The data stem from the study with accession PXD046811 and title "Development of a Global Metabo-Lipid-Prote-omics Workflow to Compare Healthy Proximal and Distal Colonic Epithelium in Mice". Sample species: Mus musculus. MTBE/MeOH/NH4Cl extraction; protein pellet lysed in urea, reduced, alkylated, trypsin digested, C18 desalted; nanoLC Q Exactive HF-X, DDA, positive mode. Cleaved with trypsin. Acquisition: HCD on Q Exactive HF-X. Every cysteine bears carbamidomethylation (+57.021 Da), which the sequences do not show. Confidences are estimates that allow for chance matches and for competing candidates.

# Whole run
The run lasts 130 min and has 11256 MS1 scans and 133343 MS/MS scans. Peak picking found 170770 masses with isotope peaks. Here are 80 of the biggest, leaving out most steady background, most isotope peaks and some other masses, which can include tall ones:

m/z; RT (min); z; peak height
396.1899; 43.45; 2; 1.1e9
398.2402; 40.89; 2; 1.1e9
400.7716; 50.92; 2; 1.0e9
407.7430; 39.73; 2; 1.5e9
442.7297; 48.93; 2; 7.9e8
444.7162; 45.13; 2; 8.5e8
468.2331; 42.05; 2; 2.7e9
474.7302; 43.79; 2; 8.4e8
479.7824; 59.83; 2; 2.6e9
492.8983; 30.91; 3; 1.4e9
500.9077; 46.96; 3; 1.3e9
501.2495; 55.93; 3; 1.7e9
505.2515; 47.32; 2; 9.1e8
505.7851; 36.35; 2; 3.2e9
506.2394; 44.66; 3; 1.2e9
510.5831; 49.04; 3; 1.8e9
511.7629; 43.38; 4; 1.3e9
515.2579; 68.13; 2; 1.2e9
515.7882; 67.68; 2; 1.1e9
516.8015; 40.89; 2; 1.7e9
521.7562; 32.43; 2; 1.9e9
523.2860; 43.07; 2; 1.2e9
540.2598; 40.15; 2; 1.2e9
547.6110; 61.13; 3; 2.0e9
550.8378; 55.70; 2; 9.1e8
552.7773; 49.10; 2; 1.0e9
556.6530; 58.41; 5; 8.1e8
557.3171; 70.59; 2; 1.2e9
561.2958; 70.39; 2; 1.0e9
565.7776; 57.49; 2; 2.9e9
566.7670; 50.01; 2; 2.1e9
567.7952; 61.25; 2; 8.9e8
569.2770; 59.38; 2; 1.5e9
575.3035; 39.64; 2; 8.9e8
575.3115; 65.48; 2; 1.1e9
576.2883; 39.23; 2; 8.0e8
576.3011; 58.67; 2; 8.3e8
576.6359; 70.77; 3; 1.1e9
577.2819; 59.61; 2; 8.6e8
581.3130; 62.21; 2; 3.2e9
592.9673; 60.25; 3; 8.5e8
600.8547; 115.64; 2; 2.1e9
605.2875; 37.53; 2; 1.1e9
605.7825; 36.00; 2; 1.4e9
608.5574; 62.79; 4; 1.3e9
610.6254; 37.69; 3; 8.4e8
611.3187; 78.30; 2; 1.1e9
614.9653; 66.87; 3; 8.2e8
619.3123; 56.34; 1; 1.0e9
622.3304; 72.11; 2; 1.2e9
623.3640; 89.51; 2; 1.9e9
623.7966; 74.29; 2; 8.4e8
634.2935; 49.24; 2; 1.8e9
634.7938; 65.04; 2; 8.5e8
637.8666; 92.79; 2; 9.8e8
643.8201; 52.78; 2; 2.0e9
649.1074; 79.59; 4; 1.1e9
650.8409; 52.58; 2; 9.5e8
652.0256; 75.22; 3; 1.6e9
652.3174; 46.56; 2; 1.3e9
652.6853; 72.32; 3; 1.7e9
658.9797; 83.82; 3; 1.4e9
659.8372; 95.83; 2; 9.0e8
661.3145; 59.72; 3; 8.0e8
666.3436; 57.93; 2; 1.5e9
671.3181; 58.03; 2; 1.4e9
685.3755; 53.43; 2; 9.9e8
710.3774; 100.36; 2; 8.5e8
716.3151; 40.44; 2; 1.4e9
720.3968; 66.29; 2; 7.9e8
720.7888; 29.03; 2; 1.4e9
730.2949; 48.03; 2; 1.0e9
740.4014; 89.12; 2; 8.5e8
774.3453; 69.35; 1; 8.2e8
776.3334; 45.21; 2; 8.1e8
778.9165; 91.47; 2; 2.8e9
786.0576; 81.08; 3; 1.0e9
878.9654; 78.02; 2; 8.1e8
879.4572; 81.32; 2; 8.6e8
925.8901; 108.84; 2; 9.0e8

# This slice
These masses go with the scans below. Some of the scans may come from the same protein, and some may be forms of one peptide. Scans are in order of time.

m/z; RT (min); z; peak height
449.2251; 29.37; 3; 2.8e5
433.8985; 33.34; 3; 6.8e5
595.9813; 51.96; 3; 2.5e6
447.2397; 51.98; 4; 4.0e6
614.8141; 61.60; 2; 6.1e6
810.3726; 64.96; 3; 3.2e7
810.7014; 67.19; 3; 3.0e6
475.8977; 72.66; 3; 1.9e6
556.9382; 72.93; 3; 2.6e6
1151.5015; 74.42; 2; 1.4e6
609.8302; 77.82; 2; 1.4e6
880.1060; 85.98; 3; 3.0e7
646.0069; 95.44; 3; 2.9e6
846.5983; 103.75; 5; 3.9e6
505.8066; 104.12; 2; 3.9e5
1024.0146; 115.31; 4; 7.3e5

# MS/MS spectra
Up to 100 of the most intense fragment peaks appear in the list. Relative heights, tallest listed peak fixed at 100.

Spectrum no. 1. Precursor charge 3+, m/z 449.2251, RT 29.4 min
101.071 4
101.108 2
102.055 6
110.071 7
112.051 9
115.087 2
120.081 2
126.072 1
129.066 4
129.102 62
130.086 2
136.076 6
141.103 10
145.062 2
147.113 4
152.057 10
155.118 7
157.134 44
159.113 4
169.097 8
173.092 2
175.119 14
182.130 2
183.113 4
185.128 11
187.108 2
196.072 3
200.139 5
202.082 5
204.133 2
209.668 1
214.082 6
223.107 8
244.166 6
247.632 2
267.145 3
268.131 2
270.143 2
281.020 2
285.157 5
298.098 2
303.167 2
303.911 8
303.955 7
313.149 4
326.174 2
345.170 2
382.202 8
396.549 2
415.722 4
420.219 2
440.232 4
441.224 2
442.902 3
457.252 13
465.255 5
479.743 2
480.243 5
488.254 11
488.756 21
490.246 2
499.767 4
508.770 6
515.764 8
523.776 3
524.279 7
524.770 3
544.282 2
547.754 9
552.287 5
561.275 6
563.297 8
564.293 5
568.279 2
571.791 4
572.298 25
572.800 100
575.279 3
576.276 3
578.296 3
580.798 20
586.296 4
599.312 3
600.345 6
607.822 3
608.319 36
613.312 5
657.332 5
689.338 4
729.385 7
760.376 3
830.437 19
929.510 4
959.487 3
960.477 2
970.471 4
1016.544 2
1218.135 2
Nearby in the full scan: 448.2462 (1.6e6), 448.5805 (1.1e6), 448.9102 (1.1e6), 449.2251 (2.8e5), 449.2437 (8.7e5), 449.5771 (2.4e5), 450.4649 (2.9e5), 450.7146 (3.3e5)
Peak annotations: [(175.119, "y1 +R"), (457.252, "y5"), (586.296, "y6 +E"), (657.332, "y7 +A"), (490.246, "b4"), (561.275, "b5 +A"), (689.338, "b6 +Q"), (345.170, "b6^2+"), (760.376, "b7 +A"), (568.279, "y6-18"), (101.071, "imm Q"), (102.055, "imm E"), (120.081, "imm F")]
Peptide matches:
- FRDAAQAEGGPAR, 90%

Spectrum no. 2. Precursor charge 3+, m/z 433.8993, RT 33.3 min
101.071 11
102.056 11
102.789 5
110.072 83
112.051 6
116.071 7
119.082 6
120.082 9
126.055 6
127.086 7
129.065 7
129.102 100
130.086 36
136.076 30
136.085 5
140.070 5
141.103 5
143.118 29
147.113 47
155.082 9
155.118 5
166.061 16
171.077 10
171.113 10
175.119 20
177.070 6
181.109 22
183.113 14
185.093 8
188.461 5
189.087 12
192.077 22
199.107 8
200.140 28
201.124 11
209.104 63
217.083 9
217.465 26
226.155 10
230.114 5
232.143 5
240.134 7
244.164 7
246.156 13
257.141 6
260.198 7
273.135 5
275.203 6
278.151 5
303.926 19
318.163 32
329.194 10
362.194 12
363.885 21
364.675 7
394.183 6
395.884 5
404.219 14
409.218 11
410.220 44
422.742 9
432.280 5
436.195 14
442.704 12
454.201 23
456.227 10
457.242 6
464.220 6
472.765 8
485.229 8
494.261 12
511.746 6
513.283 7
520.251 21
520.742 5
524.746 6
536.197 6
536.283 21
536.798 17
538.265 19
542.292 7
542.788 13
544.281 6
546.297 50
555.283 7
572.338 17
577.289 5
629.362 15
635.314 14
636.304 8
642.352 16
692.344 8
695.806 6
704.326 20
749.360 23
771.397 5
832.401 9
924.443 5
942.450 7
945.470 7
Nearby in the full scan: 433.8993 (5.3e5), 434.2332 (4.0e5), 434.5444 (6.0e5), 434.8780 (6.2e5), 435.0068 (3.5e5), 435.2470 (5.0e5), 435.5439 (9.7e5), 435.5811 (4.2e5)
Peak annotations: [(147.113, "y1 +K"), (260.198, "y2 +L"), (572.338, "y5 +PSQ"), (472.765, "y8^2+ +TRD"), (546.297, "y9^2+ +F"), (410.220, "y10^3+ +H"), (209.104, "b2 +AH"), (364.675, "b6^2+"), (520.742, "b9^2+ +PSQ"), (577.289, "b10^2+ +L"), (129.102, "y1-18"), (130.086, "y1-17"), (511.746, "b9-18^2+"), (181.109, "a2"), (520.251, "int. FTRD"), (101.071, "imm Q"), (110.072, "imm H"), (120.082, "imm F")]
Peptide matches:
- AHFTRDPSQLK, 98%
Further peaks fit a co-eluting peptide: HASASVGGPEAYR (3+, m/z 434.55): y1 175.119, y3 409.218, b5 454.201, y4 538.265, y5 635.314, y7 749.360

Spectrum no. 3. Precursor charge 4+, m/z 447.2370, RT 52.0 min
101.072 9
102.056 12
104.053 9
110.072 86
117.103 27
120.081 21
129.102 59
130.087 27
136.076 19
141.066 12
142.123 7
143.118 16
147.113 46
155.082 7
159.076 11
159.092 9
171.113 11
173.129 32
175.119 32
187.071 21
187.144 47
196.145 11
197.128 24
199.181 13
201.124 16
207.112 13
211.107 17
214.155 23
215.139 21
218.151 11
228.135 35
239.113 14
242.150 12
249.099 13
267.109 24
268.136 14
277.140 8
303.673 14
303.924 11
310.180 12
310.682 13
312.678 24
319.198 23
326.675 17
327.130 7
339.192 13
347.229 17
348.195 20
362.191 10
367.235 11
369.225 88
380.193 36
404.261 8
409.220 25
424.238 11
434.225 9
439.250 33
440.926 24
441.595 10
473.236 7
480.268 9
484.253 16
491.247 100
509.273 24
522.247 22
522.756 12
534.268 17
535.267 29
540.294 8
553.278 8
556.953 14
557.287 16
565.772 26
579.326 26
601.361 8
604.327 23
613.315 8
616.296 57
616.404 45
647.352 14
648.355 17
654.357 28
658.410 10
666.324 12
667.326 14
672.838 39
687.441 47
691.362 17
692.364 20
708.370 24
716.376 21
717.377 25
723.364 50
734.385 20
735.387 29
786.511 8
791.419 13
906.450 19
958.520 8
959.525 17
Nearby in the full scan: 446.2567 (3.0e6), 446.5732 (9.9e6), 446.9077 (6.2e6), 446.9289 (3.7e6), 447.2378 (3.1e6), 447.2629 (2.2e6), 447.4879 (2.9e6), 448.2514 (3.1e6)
Peak annotations: [(175.119, "y1 +R"), (404.261, "y3 +TK"), (791.419, "y7"), (906.450, "y8 +D"), (565.772, "y10^2+ +SH"), (616.296, "y11^2+ +T"), (672.838, "y12^2+ +L"), (723.364, "y13^2+ +T"), (228.135, "b2 +VQ"), (211.107, "b2-17"), (101.072, "imm Q"), (110.072, "imm H")]
Peptide matches:
- VQITLTSHDCGGLTKR, 99%
Further peaks fit a co-eluting peptide: IEHPGLSIGDTAK (3+, m/z 446.57): y1 147.113, y2 218.151, y3 319.198, b3 380.193, y4 434.225, y5 491.247, b5 534.268, y6 604.327, b6 647.352, y7 691.362, b7 734.385, y10 958.520

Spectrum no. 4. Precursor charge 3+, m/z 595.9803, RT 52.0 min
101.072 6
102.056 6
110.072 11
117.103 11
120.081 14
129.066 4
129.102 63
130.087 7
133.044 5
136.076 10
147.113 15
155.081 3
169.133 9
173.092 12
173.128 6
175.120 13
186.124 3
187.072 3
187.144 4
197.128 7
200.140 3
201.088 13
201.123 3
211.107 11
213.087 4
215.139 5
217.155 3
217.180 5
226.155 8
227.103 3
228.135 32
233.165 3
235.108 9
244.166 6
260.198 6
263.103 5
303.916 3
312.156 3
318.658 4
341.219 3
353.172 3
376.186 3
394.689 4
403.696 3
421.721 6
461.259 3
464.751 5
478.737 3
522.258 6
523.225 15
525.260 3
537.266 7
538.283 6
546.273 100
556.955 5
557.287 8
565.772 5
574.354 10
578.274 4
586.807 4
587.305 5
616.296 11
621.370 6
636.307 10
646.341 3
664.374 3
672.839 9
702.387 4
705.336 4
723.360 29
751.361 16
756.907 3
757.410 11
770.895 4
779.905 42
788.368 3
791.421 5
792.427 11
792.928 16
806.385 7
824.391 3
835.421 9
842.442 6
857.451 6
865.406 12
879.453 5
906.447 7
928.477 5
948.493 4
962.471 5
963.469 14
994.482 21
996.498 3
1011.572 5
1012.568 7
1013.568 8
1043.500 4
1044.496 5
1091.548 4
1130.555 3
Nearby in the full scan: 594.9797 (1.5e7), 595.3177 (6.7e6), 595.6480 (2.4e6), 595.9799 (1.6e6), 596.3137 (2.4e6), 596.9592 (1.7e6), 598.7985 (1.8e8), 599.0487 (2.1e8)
The same neutral mass as scan 3, at another charge and at about the same time. Shared peaks include scan 3's b2, y1, y7, y8, y10^2+, y11^2+, y12^2+ and y13^2+.
Peak annotations: [(175.120, "y1 +R"), (791.421, "y7"), (906.447, "y8 +D"), (1043.500, "y9 +H"), (522.258, "y9^2+"), (565.772, "y10^2+ +S"), (616.296, "y11^2+ +T"), (672.839, "y12^2+ +L"), (723.360, "y13^2+ +T"), (779.905, "y14^2+ +I"), (228.135, "b2 +VQ"), (341.219, "b3 +I"), (578.274, "b10^2+"), (770.895, "y14-18^2+"), (835.421, "y15-17^2+"), (211.107, "b2-17"), (200.140, "a2"), (101.072, "imm Q"), (110.072, "imm H"), (133.044, "imm C(cam)"), (1044.496, "y9 isotope")]
Peptide matches:
- VQITLTSHDCGGLTKR, 99%
Further peaks fit a co-eluting peptide: HGAGAEISTVNPEQYSK (3+, m/z 596.63): y1 147.113, b6 523.225, b7 636.307, y6 751.361, b9 824.391, y7 865.406

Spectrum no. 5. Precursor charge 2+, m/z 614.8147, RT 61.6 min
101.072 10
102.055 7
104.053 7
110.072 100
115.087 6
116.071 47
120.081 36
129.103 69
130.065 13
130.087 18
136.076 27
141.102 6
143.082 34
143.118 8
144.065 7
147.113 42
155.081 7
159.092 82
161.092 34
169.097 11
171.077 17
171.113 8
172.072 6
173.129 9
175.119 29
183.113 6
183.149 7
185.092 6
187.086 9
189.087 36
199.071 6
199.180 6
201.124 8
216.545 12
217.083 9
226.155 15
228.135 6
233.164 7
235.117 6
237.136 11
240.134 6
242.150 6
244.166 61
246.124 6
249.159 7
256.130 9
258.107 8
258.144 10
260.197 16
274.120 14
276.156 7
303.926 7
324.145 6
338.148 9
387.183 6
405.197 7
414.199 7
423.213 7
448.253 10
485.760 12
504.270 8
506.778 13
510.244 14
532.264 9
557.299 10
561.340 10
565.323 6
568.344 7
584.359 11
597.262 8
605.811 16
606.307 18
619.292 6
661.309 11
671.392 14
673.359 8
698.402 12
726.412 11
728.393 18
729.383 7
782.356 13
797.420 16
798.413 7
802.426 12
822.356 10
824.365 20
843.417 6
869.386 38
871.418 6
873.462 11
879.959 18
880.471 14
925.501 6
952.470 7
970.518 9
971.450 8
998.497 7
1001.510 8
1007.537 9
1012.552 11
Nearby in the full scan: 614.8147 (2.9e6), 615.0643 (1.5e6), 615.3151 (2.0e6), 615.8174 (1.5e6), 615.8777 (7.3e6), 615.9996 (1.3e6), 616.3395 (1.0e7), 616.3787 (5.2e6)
Peak annotations: [(147.113, "y1 +K"), (260.197, "y2 +L"), (797.420, "y6"), (925.501, "y7 +K"), (1012.552, "y8 +S"), (506.778, "y8^2+"), (557.299, "y9^2+ +T"), (217.083, "b2 +DT"), (274.120, "b5^2+ +SKN(deam)"), (338.148, "b6^2+ +Q"), (822.356, "b7 +F"), (129.103, "y1-18"), (130.087, "y1-17"), (199.071, "b2-18"), (414.199, "b4-18"), (189.087, "a2"), (605.811, "p-18^2+"), (606.307, "p-17^2+"), (101.072, "imm Q"), (120.081, "imm F")]
Peptide matches:
- DTSKN(deam)QFFLK, 85%
- DTSKNQ(deam)FFLK, 10%

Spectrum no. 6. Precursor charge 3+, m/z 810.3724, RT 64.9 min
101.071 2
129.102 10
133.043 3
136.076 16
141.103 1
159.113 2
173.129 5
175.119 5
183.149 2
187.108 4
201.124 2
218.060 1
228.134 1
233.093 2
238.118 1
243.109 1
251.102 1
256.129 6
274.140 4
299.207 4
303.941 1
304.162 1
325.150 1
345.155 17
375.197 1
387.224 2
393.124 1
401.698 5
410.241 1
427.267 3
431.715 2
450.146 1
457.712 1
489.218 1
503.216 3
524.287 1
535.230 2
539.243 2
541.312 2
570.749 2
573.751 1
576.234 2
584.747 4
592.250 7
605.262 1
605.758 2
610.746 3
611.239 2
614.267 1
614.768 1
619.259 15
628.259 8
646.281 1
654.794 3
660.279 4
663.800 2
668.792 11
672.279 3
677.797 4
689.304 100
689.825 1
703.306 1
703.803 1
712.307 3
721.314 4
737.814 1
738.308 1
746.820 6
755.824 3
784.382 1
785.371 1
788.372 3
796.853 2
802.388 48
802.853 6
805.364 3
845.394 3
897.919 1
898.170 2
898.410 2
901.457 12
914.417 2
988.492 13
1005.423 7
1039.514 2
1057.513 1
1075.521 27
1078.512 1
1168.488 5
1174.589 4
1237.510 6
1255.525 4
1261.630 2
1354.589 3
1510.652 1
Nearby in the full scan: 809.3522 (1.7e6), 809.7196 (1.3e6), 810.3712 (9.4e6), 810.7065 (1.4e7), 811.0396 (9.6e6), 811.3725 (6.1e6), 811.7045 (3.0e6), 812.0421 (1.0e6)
Peak annotations: [(175.119, "y1 +R"), (304.162, "y2 +E"), (375.197, "y3 +A"), (535.230, "y4 +C"), (592.250, "y5 +G"), (689.304, "y6 +P"), (345.155, "y6^2+"), (802.388, "y7 +L"), (401.698, "y7^2+"), (901.457, "y8 +V"), (988.492, "y9 +S"), (1075.521, "y10 +S"), (1174.589, "y11 +V"), (1261.630, "y12 +S"), (299.207, "b3 +KAV"), (427.267, "b4 +Q"), (541.312, "b5 +N"), (788.372, "b7 +SC"), (845.394, "b8 +G"), (1005.423, "b9 +C"), (503.216, "b9^2+"), (1168.488, "b10 +Y"), (584.747, "b10^2+"), (1255.525, "b11 +S"), (628.259, "b11^2+"), (1354.589, "b12 +V"), (677.797, "b12^2+"), (721.314, "b13^2+ +S"), (672.279, "y6-17"), (784.382, "y7-18"), (1057.513, "y10-18"), (141.103, "b3-18^2+"), (410.241, "b4-17"), (524.287, "b5-17"), (576.234, "b10-17^2+"), (1237.510, "b11-18"), (619.259, "b11-18^2+"), (668.792, "b12-18^2+"), (712.307, "b13-18^2+"), (1510.652, "b14-18"), (755.824, "b14-18^2+"), (805.364, "b15-18^2+"), (159.113, "int. SV-28"), (187.108, "int. SV"), (218.060, "int. CG"), (228.134, "int. VQ"), (233.093, "int. YS-18"), (243.109, "int. QN"), (251.102, "int. YS"), (256.129, "int. SVS-18"), (274.140, "int. SVS"), (387.224, "int. SSVL"), (101.071, "imm Q"), (133.043, "imm C(cam)"), (136.076, "imm Y")]
Peptide matches:
- KAVQNSCGCYSVSSVLPGCAER, 99%

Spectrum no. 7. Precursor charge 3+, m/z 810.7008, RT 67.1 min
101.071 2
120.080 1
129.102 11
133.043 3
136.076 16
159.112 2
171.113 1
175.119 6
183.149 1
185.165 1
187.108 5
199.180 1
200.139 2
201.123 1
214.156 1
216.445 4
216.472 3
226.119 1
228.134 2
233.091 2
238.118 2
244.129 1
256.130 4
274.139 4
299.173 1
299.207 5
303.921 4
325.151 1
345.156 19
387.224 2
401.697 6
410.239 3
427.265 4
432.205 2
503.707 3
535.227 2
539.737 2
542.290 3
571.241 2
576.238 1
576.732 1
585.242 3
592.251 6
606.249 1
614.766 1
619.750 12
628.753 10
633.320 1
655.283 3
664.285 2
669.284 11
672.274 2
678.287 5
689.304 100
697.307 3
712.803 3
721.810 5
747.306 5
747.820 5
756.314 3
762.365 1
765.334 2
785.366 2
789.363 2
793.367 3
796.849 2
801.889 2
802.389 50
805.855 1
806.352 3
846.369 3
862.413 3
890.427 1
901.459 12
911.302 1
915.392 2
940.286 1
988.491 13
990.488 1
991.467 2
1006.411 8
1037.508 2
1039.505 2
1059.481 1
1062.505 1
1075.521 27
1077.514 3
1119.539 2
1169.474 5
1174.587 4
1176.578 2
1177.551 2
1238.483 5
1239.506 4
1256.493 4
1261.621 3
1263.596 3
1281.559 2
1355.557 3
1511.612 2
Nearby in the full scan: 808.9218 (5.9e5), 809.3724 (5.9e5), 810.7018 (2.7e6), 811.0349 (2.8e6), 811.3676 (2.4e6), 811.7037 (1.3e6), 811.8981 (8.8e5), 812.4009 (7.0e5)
Compared with scan 6, the neutral mass is about 0.99 Da heavier. Shared peaks include scan 6's y6^2+, y7, y7^2+, y8, y9, y10, y11 and y12. Shifted by that mass, divided by the ion's charge: scan 6's b5 to 542.290, b7 to 789.363, b8 to 846.369, b9 to 1006.411, b9^2+ to 503.707.
Peak annotations: [(175.119, "y1 +R"), (535.227, "y4 +CAE"), (592.251, "y5 +G"), (689.304, "y6 +P"), (345.156, "y6^2+"), (802.389, "y7 +L"), (401.697, "y7^2+"), (901.459, "y8 +V"), (988.491, "y9 +S"), (1075.521, "y10 +S"), (1174.587, "y11 +V"), (1261.621, "y12 +S"), (200.139, "b2 +KA"), (299.207, "b3 +V"), (427.265, "b4 +Q"), (542.290, "b5 +N(deam)"), (789.363, "b7 +SC"), (846.369, "b8 +G"), (1006.411, "b9 +C"), (503.707, "b9^2+"), (1169.474, "b10 +Y"), (585.242, "b10^2+"), (1256.493, "b11 +S"), (628.753, "b11^2+"), (1355.557, "b12 +V"), (678.287, "b12^2+"), (721.810, "b13^2+ +S"), (765.334, "b14^2+ +S"), (672.274, "y6-17"), (785.366, "y7-17"), (410.239, "b4-17"), (576.238, "b10-18^2+"), (576.732, "b10-17^2+"), (1238.483, "b11-18"), (619.750, "b11-18^2+"), (669.284, "b12-18^2+"), (712.803, "b13-18^2+"), (1511.612, "b14-18"), (756.314, "b14-18^2+"), (805.855, "b15-18^2+"), (806.352, "b15-17^2+"), (159.112, "int. SV-28"), (171.113, "int. AV"), (187.108, "int. SV"), (228.134, "int. VQ"), (256.130, "int. SVS-18"), (274.139, "int. SVS"), (299.173, "int. AVQ"), (387.224, "int. SSVL"), (101.071, "imm Q"), (133.043, "imm C(cam)"), (136.076, "imm Y")]
Peptide matches:
- KAVQN(deam)SCGCYSVSSVLPGCAER, 98%

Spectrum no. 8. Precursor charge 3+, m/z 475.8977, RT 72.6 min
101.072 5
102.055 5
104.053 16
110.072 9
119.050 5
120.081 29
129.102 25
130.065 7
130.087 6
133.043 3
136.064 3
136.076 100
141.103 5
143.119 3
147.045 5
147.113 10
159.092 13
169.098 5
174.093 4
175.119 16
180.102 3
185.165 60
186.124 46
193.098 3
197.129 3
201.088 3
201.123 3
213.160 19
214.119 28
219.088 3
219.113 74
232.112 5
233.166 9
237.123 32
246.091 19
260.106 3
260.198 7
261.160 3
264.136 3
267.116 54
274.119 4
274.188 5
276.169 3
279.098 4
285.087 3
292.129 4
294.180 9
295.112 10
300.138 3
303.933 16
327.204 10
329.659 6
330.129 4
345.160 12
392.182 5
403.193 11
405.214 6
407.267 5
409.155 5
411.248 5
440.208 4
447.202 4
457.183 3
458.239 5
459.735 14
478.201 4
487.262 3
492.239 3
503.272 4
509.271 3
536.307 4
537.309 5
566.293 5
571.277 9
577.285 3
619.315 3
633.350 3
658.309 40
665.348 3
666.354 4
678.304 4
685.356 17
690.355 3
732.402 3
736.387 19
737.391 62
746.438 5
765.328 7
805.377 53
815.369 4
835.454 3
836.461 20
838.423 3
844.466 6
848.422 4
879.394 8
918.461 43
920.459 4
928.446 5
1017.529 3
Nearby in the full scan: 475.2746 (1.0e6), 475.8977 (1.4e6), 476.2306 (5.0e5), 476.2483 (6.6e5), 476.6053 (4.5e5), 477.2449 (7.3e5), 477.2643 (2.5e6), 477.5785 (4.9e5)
Peak annotations: [(175.119, "y1 +R"), (274.188, "y2 +V"), (411.248, "y3 +H"), (571.277, "y4 +C"), (658.309, "y5 +S"), (329.659, "y5^2+"), (805.377, "y6 +F"), (403.193, "y6^2+"), (918.461, "y7 +L"), (459.735, "y7^2+"), (1017.529, "y8 +V"), (509.271, "y8^2+"), (566.293, "y9^2+ +N"), (295.112, "b2 +YM"), (409.155, "b3 +N"), (267.116, "a2"), (327.204, "int. NVL"), (345.160, "int. MNV"), (104.053, "imm M"), (110.072, "imm H"), (120.081, "imm F"), (133.043, "imm C(cam)"), (136.076, "imm Y")]
Peptide matches:
- YMNVLFSCHVR, 99%
Further peaks fit a co-eluting peptide: IVAEEFLK (2+, m/z 474.77): y1 147.113, b2 213.160, y2 260.198, y3 407.267, y4 536.307, y5 665.348, y6 736.387, y7 835.454

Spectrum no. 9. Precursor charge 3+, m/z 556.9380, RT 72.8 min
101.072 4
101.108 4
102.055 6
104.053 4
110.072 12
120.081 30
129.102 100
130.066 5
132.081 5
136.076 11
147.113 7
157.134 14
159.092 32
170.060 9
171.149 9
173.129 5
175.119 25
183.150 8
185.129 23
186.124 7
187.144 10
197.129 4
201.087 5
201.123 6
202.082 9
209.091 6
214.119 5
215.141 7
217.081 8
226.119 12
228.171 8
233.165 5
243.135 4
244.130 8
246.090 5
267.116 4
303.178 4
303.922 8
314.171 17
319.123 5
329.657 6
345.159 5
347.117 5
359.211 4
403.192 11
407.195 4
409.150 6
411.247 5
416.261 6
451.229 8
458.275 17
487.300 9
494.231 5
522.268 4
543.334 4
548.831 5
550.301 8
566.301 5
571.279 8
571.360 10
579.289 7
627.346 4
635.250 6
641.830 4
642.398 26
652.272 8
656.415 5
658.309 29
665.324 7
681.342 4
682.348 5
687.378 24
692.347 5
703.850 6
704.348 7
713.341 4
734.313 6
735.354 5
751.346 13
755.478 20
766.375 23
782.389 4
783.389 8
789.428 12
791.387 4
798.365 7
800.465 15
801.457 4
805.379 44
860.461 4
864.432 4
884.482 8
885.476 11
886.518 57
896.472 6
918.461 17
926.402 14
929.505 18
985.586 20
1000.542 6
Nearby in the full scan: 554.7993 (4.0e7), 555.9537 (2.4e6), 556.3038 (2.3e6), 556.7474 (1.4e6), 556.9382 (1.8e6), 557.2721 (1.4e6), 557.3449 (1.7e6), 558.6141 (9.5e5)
Compared with scan 8, the neutral mass is about 243.12 Da heavier. Recurring here: scan 8's y1, y3, y4, y5, y5^2+, y6, y6^2+ and y7. Moved by the same mass: scan 8's b3 to 652.272 (b5 here).
Peak annotations: [(175.119, "y1 +R"), (411.247, "y3 +HV"), (571.279, "y4 +C"), (658.309, "y5 +S"), (329.657, "y5^2+"), (805.379, "y6 +F"), (403.192, "y6^2+"), (918.461, "y7 +L"), (713.341, "y11^2+"), (244.130, "b2 +DK"), (407.195, "b3 +Y"), (652.272, "b5 +MN"), (751.346, "b6 +V"), (864.432, "b7 +L"), (451.229, "y7-17^2+"), (704.348, "y11-18^2+"), (226.119, "b2-18"), (635.250, "b5-17"), (734.313, "b6-17"), (345.159, "int. MNV"), (101.108, "imm K"), (104.053, "imm M"), (110.072, "imm H"), (120.081, "imm F"), (136.076, "imm Y")]
Peptide matches:
- DKYMNVLFSCHVR, 98%
Further peaks fit a co-eluting peptide: KVMLALPSVR (2+, m/z 557.35): b2 228.171, b3 359.211, y4 458.275, b5 543.334, y5 571.360, y6 642.398, b6 656.415, y7 755.478, y8 886.518, y9 985.586

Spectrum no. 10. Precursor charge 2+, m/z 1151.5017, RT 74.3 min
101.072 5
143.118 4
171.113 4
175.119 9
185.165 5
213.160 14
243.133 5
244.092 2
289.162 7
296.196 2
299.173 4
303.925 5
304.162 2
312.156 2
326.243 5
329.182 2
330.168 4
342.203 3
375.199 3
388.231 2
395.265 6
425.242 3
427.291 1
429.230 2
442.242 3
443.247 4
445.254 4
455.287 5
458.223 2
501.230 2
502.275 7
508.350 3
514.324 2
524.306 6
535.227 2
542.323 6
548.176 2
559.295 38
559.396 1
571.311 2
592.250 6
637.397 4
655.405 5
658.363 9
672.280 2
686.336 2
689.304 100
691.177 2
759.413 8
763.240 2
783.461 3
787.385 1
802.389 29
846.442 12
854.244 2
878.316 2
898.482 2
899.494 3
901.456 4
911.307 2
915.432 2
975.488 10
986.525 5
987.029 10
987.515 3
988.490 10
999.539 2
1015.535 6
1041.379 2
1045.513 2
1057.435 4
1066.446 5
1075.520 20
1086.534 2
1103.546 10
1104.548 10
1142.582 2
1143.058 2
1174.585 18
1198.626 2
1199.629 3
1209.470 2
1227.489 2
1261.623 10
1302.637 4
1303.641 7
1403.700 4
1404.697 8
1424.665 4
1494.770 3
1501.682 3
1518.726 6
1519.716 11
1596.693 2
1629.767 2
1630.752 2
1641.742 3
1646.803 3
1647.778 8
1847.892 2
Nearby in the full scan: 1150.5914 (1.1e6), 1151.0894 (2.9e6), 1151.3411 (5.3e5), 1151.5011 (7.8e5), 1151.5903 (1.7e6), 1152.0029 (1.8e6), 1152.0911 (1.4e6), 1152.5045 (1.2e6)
Relative to scan 7, the neutral mass is about 128.09 Da lighter. Shared peaks include scan 7's y5, y6, y7, y8, y9, y10, y11 and y12. Moved by the same mass: that scan's b3 to 171.113 (b2 here), b4 to 299.173 (b3 here), b9 to 878.316 (b8 here), b10 to 1041.379 (b9 here), b12 to 1227.489 (b11 here).
Peak annotations: [(175.119, "y1 +R"), (304.162, "y2 +E"), (375.199, "y3 +A"), (535.227, "y4 +C"), (592.250, "y5 +G"), (689.304, "y6 +P"), (802.389, "y7 +L"), (901.456, "y8 +V"), (988.490, "y9 +S"), (1075.520, "y10 +S"), (1174.585, "y11 +V"), (1261.623, "y12 +S"), (1641.742, "y15 +GCY"), (1066.446, "y19^2+"), (171.113, "b2 +AV"), (299.173, "b3 +Q"), (501.230, "b5 +N(deam)S"), (878.316, "b8 +CGC"), (1041.379, "b9 +Y"), (1227.489, "b11 +SV"), (672.280, "y6-17"), (1057.435, "y19-18^2+"), (1209.470, "b11-18"), (143.118, "a2"), (185.165, "int. VL-28"), (213.160, "int. VL"), (244.092, "int. QN(deam)"), (101.072, "imm Q")]
Peptide matches:
- AVQN(deam)SCGCYSVSSVLPGCAER, 98%

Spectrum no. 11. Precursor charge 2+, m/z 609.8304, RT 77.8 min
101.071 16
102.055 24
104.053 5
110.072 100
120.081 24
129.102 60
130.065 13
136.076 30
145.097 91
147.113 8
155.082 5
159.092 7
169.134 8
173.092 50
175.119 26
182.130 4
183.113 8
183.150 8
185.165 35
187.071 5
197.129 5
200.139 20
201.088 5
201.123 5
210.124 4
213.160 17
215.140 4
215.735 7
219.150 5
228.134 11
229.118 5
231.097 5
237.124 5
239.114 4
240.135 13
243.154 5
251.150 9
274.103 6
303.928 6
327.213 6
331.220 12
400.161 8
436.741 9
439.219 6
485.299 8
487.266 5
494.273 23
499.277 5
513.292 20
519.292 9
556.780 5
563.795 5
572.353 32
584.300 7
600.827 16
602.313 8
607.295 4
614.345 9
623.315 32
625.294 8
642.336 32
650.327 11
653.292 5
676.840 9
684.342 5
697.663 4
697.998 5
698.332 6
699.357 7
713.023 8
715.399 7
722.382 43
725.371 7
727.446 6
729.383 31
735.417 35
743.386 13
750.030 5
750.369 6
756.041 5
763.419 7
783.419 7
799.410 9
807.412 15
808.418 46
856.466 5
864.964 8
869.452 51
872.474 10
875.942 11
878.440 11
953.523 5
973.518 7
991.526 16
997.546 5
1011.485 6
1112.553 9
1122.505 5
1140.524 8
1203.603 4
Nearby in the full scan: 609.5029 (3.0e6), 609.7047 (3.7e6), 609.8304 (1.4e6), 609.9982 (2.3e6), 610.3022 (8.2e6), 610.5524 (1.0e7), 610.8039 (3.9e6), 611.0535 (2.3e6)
Peak annotations: [(175.119, "y1 +R"), (519.292, "y5"), (650.327, "y6 +M"), (763.419, "y7 +L"), (878.440, "y8 +D"), (991.526, "y9 +L"), (228.134, "b2 +QV"), (973.518, "b9"), (487.266, "y9-18^2+"), (210.124, "b2-18"), (439.219, "b4-17"), (783.419, "b7-18"), (101.071, "a1"), (200.139, "a2"), (600.827, "p-18^2+"), (104.053, "imm M")]
Peptide matches:
- QVLDLMTTAAR, 90%
Further peaks fit a co-eluting peptide: RLGWETPLHFDHSTYTETHYGQVLR (5+, m/z 609.50): b3 327.213, b4 513.292, y5 572.353, b5 642.336, y6 735.417, b6 743.386, y7 872.474, b8 953.523

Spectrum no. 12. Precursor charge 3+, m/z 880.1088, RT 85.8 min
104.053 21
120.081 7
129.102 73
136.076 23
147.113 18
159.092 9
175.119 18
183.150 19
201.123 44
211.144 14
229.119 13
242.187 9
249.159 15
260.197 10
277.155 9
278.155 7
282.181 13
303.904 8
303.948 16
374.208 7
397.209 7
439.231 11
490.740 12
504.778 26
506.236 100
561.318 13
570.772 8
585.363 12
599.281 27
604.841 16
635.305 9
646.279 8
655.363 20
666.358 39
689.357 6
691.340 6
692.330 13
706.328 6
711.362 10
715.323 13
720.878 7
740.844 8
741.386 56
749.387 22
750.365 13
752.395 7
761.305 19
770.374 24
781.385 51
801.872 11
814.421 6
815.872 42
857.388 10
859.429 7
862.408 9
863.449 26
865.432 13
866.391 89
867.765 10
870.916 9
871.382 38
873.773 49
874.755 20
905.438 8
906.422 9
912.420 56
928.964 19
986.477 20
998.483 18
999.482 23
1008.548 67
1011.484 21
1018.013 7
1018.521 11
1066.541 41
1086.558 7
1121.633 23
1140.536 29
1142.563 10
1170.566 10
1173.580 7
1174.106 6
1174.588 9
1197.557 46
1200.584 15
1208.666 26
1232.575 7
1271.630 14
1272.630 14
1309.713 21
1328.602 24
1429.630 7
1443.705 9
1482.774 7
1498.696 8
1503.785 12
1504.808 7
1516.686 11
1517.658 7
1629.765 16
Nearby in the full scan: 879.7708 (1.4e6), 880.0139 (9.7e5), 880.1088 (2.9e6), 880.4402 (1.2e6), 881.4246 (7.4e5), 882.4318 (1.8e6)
Peak annotations: [(175.119, "y1 +R"), (439.231, "y3 +TY"), (666.358, "y5 +NL"), (781.385, "y6 +D"), (1008.548, "y8 +KV"), (504.778, "y8^2+"), (1121.633, "y9 +L"), (561.318, "y9^2+"), (1208.666, "y10 +S"), (604.841, "y10^2+"), (1309.713, "y11 +T"), (655.363, "y11^2+"), (720.878, "y12^2+ +M"), (749.387, "y13^2+ +G"), (863.449, "y15^2+ +VE"), (1018.013, "y18^2+ +PPD"), (1066.541, "y19^2+ +P"), (1517.658, "b14"), (815.872, "b15^2+ +L"), (870.916, "b16-18^2+"), (1142.563, "b21-17^2+"), (635.305, "int. PPPDVE"), (104.053, "imm M"), (136.076, "imm Y"), (1018.521, "y18^2+ isotope")]
Peptide matches:
- (carb)-SYGRPPPDVEGMTSLKVDNLTYR, 85%

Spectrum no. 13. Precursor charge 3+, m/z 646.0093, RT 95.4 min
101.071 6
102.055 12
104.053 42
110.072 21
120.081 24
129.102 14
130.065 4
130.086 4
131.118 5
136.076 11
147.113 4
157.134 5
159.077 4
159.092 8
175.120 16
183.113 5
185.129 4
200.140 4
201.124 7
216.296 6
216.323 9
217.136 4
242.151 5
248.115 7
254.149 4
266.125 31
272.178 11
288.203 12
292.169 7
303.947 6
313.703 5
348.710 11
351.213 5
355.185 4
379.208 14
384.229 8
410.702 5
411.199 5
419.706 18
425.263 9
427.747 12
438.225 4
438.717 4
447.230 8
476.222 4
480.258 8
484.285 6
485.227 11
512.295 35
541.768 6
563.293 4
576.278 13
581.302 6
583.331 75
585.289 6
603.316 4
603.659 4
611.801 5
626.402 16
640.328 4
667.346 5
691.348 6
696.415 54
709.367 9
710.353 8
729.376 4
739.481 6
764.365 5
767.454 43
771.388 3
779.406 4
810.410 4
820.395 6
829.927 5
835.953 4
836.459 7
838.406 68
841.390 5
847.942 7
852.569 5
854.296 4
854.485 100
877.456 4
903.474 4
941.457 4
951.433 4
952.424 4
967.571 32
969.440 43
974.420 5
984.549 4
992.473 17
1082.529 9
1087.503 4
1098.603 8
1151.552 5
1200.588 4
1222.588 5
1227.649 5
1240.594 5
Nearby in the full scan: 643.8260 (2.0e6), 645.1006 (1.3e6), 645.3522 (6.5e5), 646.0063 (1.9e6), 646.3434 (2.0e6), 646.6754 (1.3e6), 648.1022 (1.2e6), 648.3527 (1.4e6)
Peak annotations: [(175.120, "y1 +R"), (288.203, "y2 +I"), (425.263, "y3 +H"), (512.295, "y4 +S"), (583.331, "y5 +A"), (292.169, "y5^2+"), (696.415, "y6 +L"), (348.710, "y6^2+"), (767.454, "y7 +A"), (384.229, "y7^2+"), (854.485, "y8 +S"), (427.747, "y8^2+"), (967.571, "y9 +L"), (484.285, "y9^2+"), (1098.603, "y10 +M"), (1227.649, "y11 +E"), (779.406, "y14^2+ +TTQ"), (835.953, "y15^2+ +L"), (266.125, "b3 +GAH"), (379.208, "b4 +L"), (480.258, "b5 +T"), (581.302, "b6 +T"), (709.367, "b7 +Q"), (355.185, "b7^2+"), (838.406, "b8 +E"), (419.706, "b8^2+"), (969.440, "b9 +M"), (485.227, "b9^2+"), (1082.529, "b10 +L"), (541.768, "b10^2+"), (585.289, "b11^2+ +S"), (1240.594, "b12 +A"), (248.115, "b3-18"), (563.293, "b6-18"), (691.348, "b7-18"), (820.395, "b8-18"), (410.702, "b8-18^2+"), (951.433, "b9-18"), (952.424, "b9-17"), (476.222, "b9-18^2+"), (1151.552, "b11-18"), (576.278, "b11-18^2+"), (1222.588, "b12-18"), (611.801, "b12-18^2+"), (101.071, "a2"), (351.213, "a4"), (810.410, "a8"), (941.457, "a9"), (640.328, "p-17^3+"), (157.134, "int. AL-28"), (159.077, "int. SA"), (183.113, "int. LS-18"), (185.129, "int. AL"), (201.124, "int. LS"), (102.055, "imm E"), (104.053, "imm M"), (110.072, "imm H"), (836.459, "y15^2+ isotope")]
Peptide matches:
- GAHLTTQEMLSALASHIR, 99%

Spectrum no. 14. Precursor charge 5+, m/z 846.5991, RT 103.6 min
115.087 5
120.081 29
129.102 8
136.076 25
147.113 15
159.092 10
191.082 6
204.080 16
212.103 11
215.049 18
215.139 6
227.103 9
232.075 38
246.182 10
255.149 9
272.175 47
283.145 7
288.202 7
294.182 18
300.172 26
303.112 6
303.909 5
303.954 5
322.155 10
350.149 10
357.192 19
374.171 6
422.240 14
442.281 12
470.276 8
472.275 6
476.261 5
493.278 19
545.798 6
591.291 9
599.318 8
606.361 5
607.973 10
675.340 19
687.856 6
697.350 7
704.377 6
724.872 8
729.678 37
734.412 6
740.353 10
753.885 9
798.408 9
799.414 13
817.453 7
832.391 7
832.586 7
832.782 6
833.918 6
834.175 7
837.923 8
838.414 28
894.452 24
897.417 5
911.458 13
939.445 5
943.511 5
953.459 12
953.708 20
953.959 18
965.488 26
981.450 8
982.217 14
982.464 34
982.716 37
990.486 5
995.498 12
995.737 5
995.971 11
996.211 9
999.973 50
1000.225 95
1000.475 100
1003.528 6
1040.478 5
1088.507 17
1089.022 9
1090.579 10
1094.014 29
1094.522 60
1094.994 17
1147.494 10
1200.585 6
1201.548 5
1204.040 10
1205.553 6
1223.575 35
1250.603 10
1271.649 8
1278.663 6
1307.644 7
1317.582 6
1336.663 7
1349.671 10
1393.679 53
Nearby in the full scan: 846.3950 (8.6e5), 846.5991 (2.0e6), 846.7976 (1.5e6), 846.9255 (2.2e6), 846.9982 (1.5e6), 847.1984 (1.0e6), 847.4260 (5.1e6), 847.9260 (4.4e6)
Peak annotations: [(147.113, "y1 +K"), (246.182, "y2 +V"), (472.275, "y4 +PE"), (545.798, "y9^2+"), (1349.671, "y12 +SGD"), (675.340, "y12^2+"), (724.872, "y13^2+ +V"), (798.408, "y14^2+ +F"), (911.458, "y16^2+ +PE"), (607.973, "y16^3+"), (232.075, "b2 +AC"), (303.112, "b3 +A"), (1147.494, "b21^2+"), (1204.040, "b22^2+ +L"), (129.102, "y1-18"), (204.080, "a2"), (120.081, "imm F"), (136.076, "imm Y")]
Peptide matches:
- ACADGGANHLYDLTEGERESFLPEFVSGDFDSIRPEVK selected as M+1, 90%

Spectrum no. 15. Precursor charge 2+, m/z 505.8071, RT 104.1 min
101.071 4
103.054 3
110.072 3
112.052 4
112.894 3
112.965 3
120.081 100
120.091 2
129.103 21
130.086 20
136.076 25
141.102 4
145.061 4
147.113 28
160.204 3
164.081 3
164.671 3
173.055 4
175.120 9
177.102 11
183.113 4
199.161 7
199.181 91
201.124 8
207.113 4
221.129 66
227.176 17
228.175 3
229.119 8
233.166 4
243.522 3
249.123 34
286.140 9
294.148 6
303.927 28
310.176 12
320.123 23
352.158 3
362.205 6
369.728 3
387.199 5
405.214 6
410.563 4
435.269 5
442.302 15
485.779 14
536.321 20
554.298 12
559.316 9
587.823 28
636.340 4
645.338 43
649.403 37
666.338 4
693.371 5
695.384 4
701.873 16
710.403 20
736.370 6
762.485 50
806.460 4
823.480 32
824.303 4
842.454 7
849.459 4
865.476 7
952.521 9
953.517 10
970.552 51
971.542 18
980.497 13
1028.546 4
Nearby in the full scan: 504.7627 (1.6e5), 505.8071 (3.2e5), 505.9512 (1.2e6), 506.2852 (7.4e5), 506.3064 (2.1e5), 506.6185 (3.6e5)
Peak annotations: [(175.120, "y1 +R"), (435.269, "y3 +FI"), (536.321, "y4 +T"), (649.403, "y5 +L"), (762.485, "y6 +I"), (249.123, "b2 +TF"), (362.205, "b3 +I"), (221.129, "a2"), (120.081, "imm F")]
Peptide matches:
- TFILTFIR, 99%
Further peaks fit a co-eluting peptide: LLDGFFIRPFYK (3+, m/z 505.95): y1 147.113, b2 227.176, y2 310.176, y4 554.298, y5 710.403, y6 823.480, y7 970.552

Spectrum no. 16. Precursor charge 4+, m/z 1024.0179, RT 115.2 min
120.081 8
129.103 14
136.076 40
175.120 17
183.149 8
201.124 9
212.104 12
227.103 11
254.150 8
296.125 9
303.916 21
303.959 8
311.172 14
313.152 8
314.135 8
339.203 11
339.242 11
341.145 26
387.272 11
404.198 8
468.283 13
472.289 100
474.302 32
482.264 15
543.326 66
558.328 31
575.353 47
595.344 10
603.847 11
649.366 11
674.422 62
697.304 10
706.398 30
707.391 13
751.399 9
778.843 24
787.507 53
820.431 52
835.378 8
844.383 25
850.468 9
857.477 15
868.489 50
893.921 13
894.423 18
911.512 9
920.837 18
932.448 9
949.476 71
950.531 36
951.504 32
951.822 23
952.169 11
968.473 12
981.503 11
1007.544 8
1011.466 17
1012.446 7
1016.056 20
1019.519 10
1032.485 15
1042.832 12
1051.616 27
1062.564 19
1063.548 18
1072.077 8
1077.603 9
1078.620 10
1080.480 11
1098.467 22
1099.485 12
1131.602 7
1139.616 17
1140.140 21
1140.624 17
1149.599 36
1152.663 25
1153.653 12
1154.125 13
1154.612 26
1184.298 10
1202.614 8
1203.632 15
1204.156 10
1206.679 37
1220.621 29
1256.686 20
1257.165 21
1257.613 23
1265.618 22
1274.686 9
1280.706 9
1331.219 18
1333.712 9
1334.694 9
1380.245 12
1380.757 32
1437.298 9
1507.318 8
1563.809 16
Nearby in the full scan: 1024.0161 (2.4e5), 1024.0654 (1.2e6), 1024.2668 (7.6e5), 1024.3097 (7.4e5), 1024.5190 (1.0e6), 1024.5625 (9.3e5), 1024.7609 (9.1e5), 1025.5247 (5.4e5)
Peak annotations: [(175.120, "y1 +R"), (387.272, "y3 +VL"), (474.302, "y4 +S"), (575.353, "y5 +T"), (674.422, "y6 +V"), (787.507, "y7 +L"), (1051.616, "y9 +TY"), (1152.663, "y10 +T"), (1280.706, "y12 +GA"), (1563.809, "y15 +PGE"), (1016.056, "y19^2+"), (1154.125, "y21^2+ +FE"), (1203.632, "y22^2+ +V"), (1011.466, "b8"), (1098.467, "b9 +S"), (844.383, "b14^2+"), (893.921, "b15^2+ +V"), (1080.480, "b18^2+ +FEP"), (1265.618, "b21^2+ +LKE"), (558.328, "y5-17"), (1206.679, "y11-17"), (603.847, "y11-17^2+"), (1007.544, "y19-17^2+"), (1072.077, "y20-17^2+"), (697.304, "b12-18^2+"), (778.843, "b13-18^2+"), (835.378, "b14-18^2+"), (1019.519, "p-18^4+"), (296.125, "int. SPE-18"), (314.135, "int. SPE"), (339.242, "int. PLK"), (341.145, "int. PGEG"), (468.283, "int. EPLK"), (120.081, "imm F"), (136.076, "imm Y"), (894.423, "b15^2+ isotope")]
Peptide matches:
- W(diox)LHGNEELSPESYLVFEPLKEPGEGATTYLVTSVLR, 35%

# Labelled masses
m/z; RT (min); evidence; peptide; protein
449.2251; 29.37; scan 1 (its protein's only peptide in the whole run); FRDAAQAEGGPAR; Noa1 (rests on one peptide)
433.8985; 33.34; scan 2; AHFTRDPSQLK; Magi3
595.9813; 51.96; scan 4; VQITLTSHDCGGLTKR; Pcbd2
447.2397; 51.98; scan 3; VQITLTSHDCGGLTKR; Pcbd2
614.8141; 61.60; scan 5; DTSKN(deam)QFFLK (site uncertain); a variant or close relative of Ig-like domain-containing protein (Q9DCD9)
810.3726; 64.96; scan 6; KAVQNSCGCYSVSSVLPGCAER; Ig-like domain-containing protein (Q9DCD9)
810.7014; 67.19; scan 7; KAVQN(deam)SCGCYSVSSVLPGCAER; Ig-like domain-containing protein (Q9DCD9)
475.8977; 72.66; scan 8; YMNVLFSCHVR; Myo1d
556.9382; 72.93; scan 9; DKYMNVLFSCHVR; Myo1d
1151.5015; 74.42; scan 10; AVQN(deam)SCGCYSVSSVLPGCAER; Ig-like domain-containing protein (Q9DCD9)
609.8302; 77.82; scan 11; QVLDLMTTAAR; Magi3
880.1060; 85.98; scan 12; (carb)-SYGRPPPDVEGMTSLKVDNLTYR; Srsf2
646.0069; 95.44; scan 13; GAHLTTQEMLSALASHIR; Mrpl53
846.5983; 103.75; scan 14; ACADGGANHLYDLTEGERESFLPEFVSGDFDSIRPEVK selected as M+1; Tpk1
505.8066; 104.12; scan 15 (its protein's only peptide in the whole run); TFILTFIR; Proc (rests on one peptide)
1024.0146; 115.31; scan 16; W(diox)LHGNEELSPESYLVFEPLKEPGEGATTYLVTSVLR (only a guess); Ig-like domain-containing protein (Q9DCD9), if the peptide is right

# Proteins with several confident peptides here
- Scans 2 and 11: 2 peptides of Membrane-associated guanylate kinase, WW and PDZ domain-containing protein 3 (Magi3, Q9EQJ9). These scans cover residues 398-408 and 791-801 of its 1476 residues.
- Scans 5, 6, 7 and 10: 3 peptides of Ig-like domain-containing protein (Q9DCD9) or of its close relatives. Scan 16 may belong here too.
- Scans 8 and 9: 2 peptides of Unconventional myosin-Id (Myo1d, Q5SYD0). These scans cover residues 852-864 of its 1006 residues.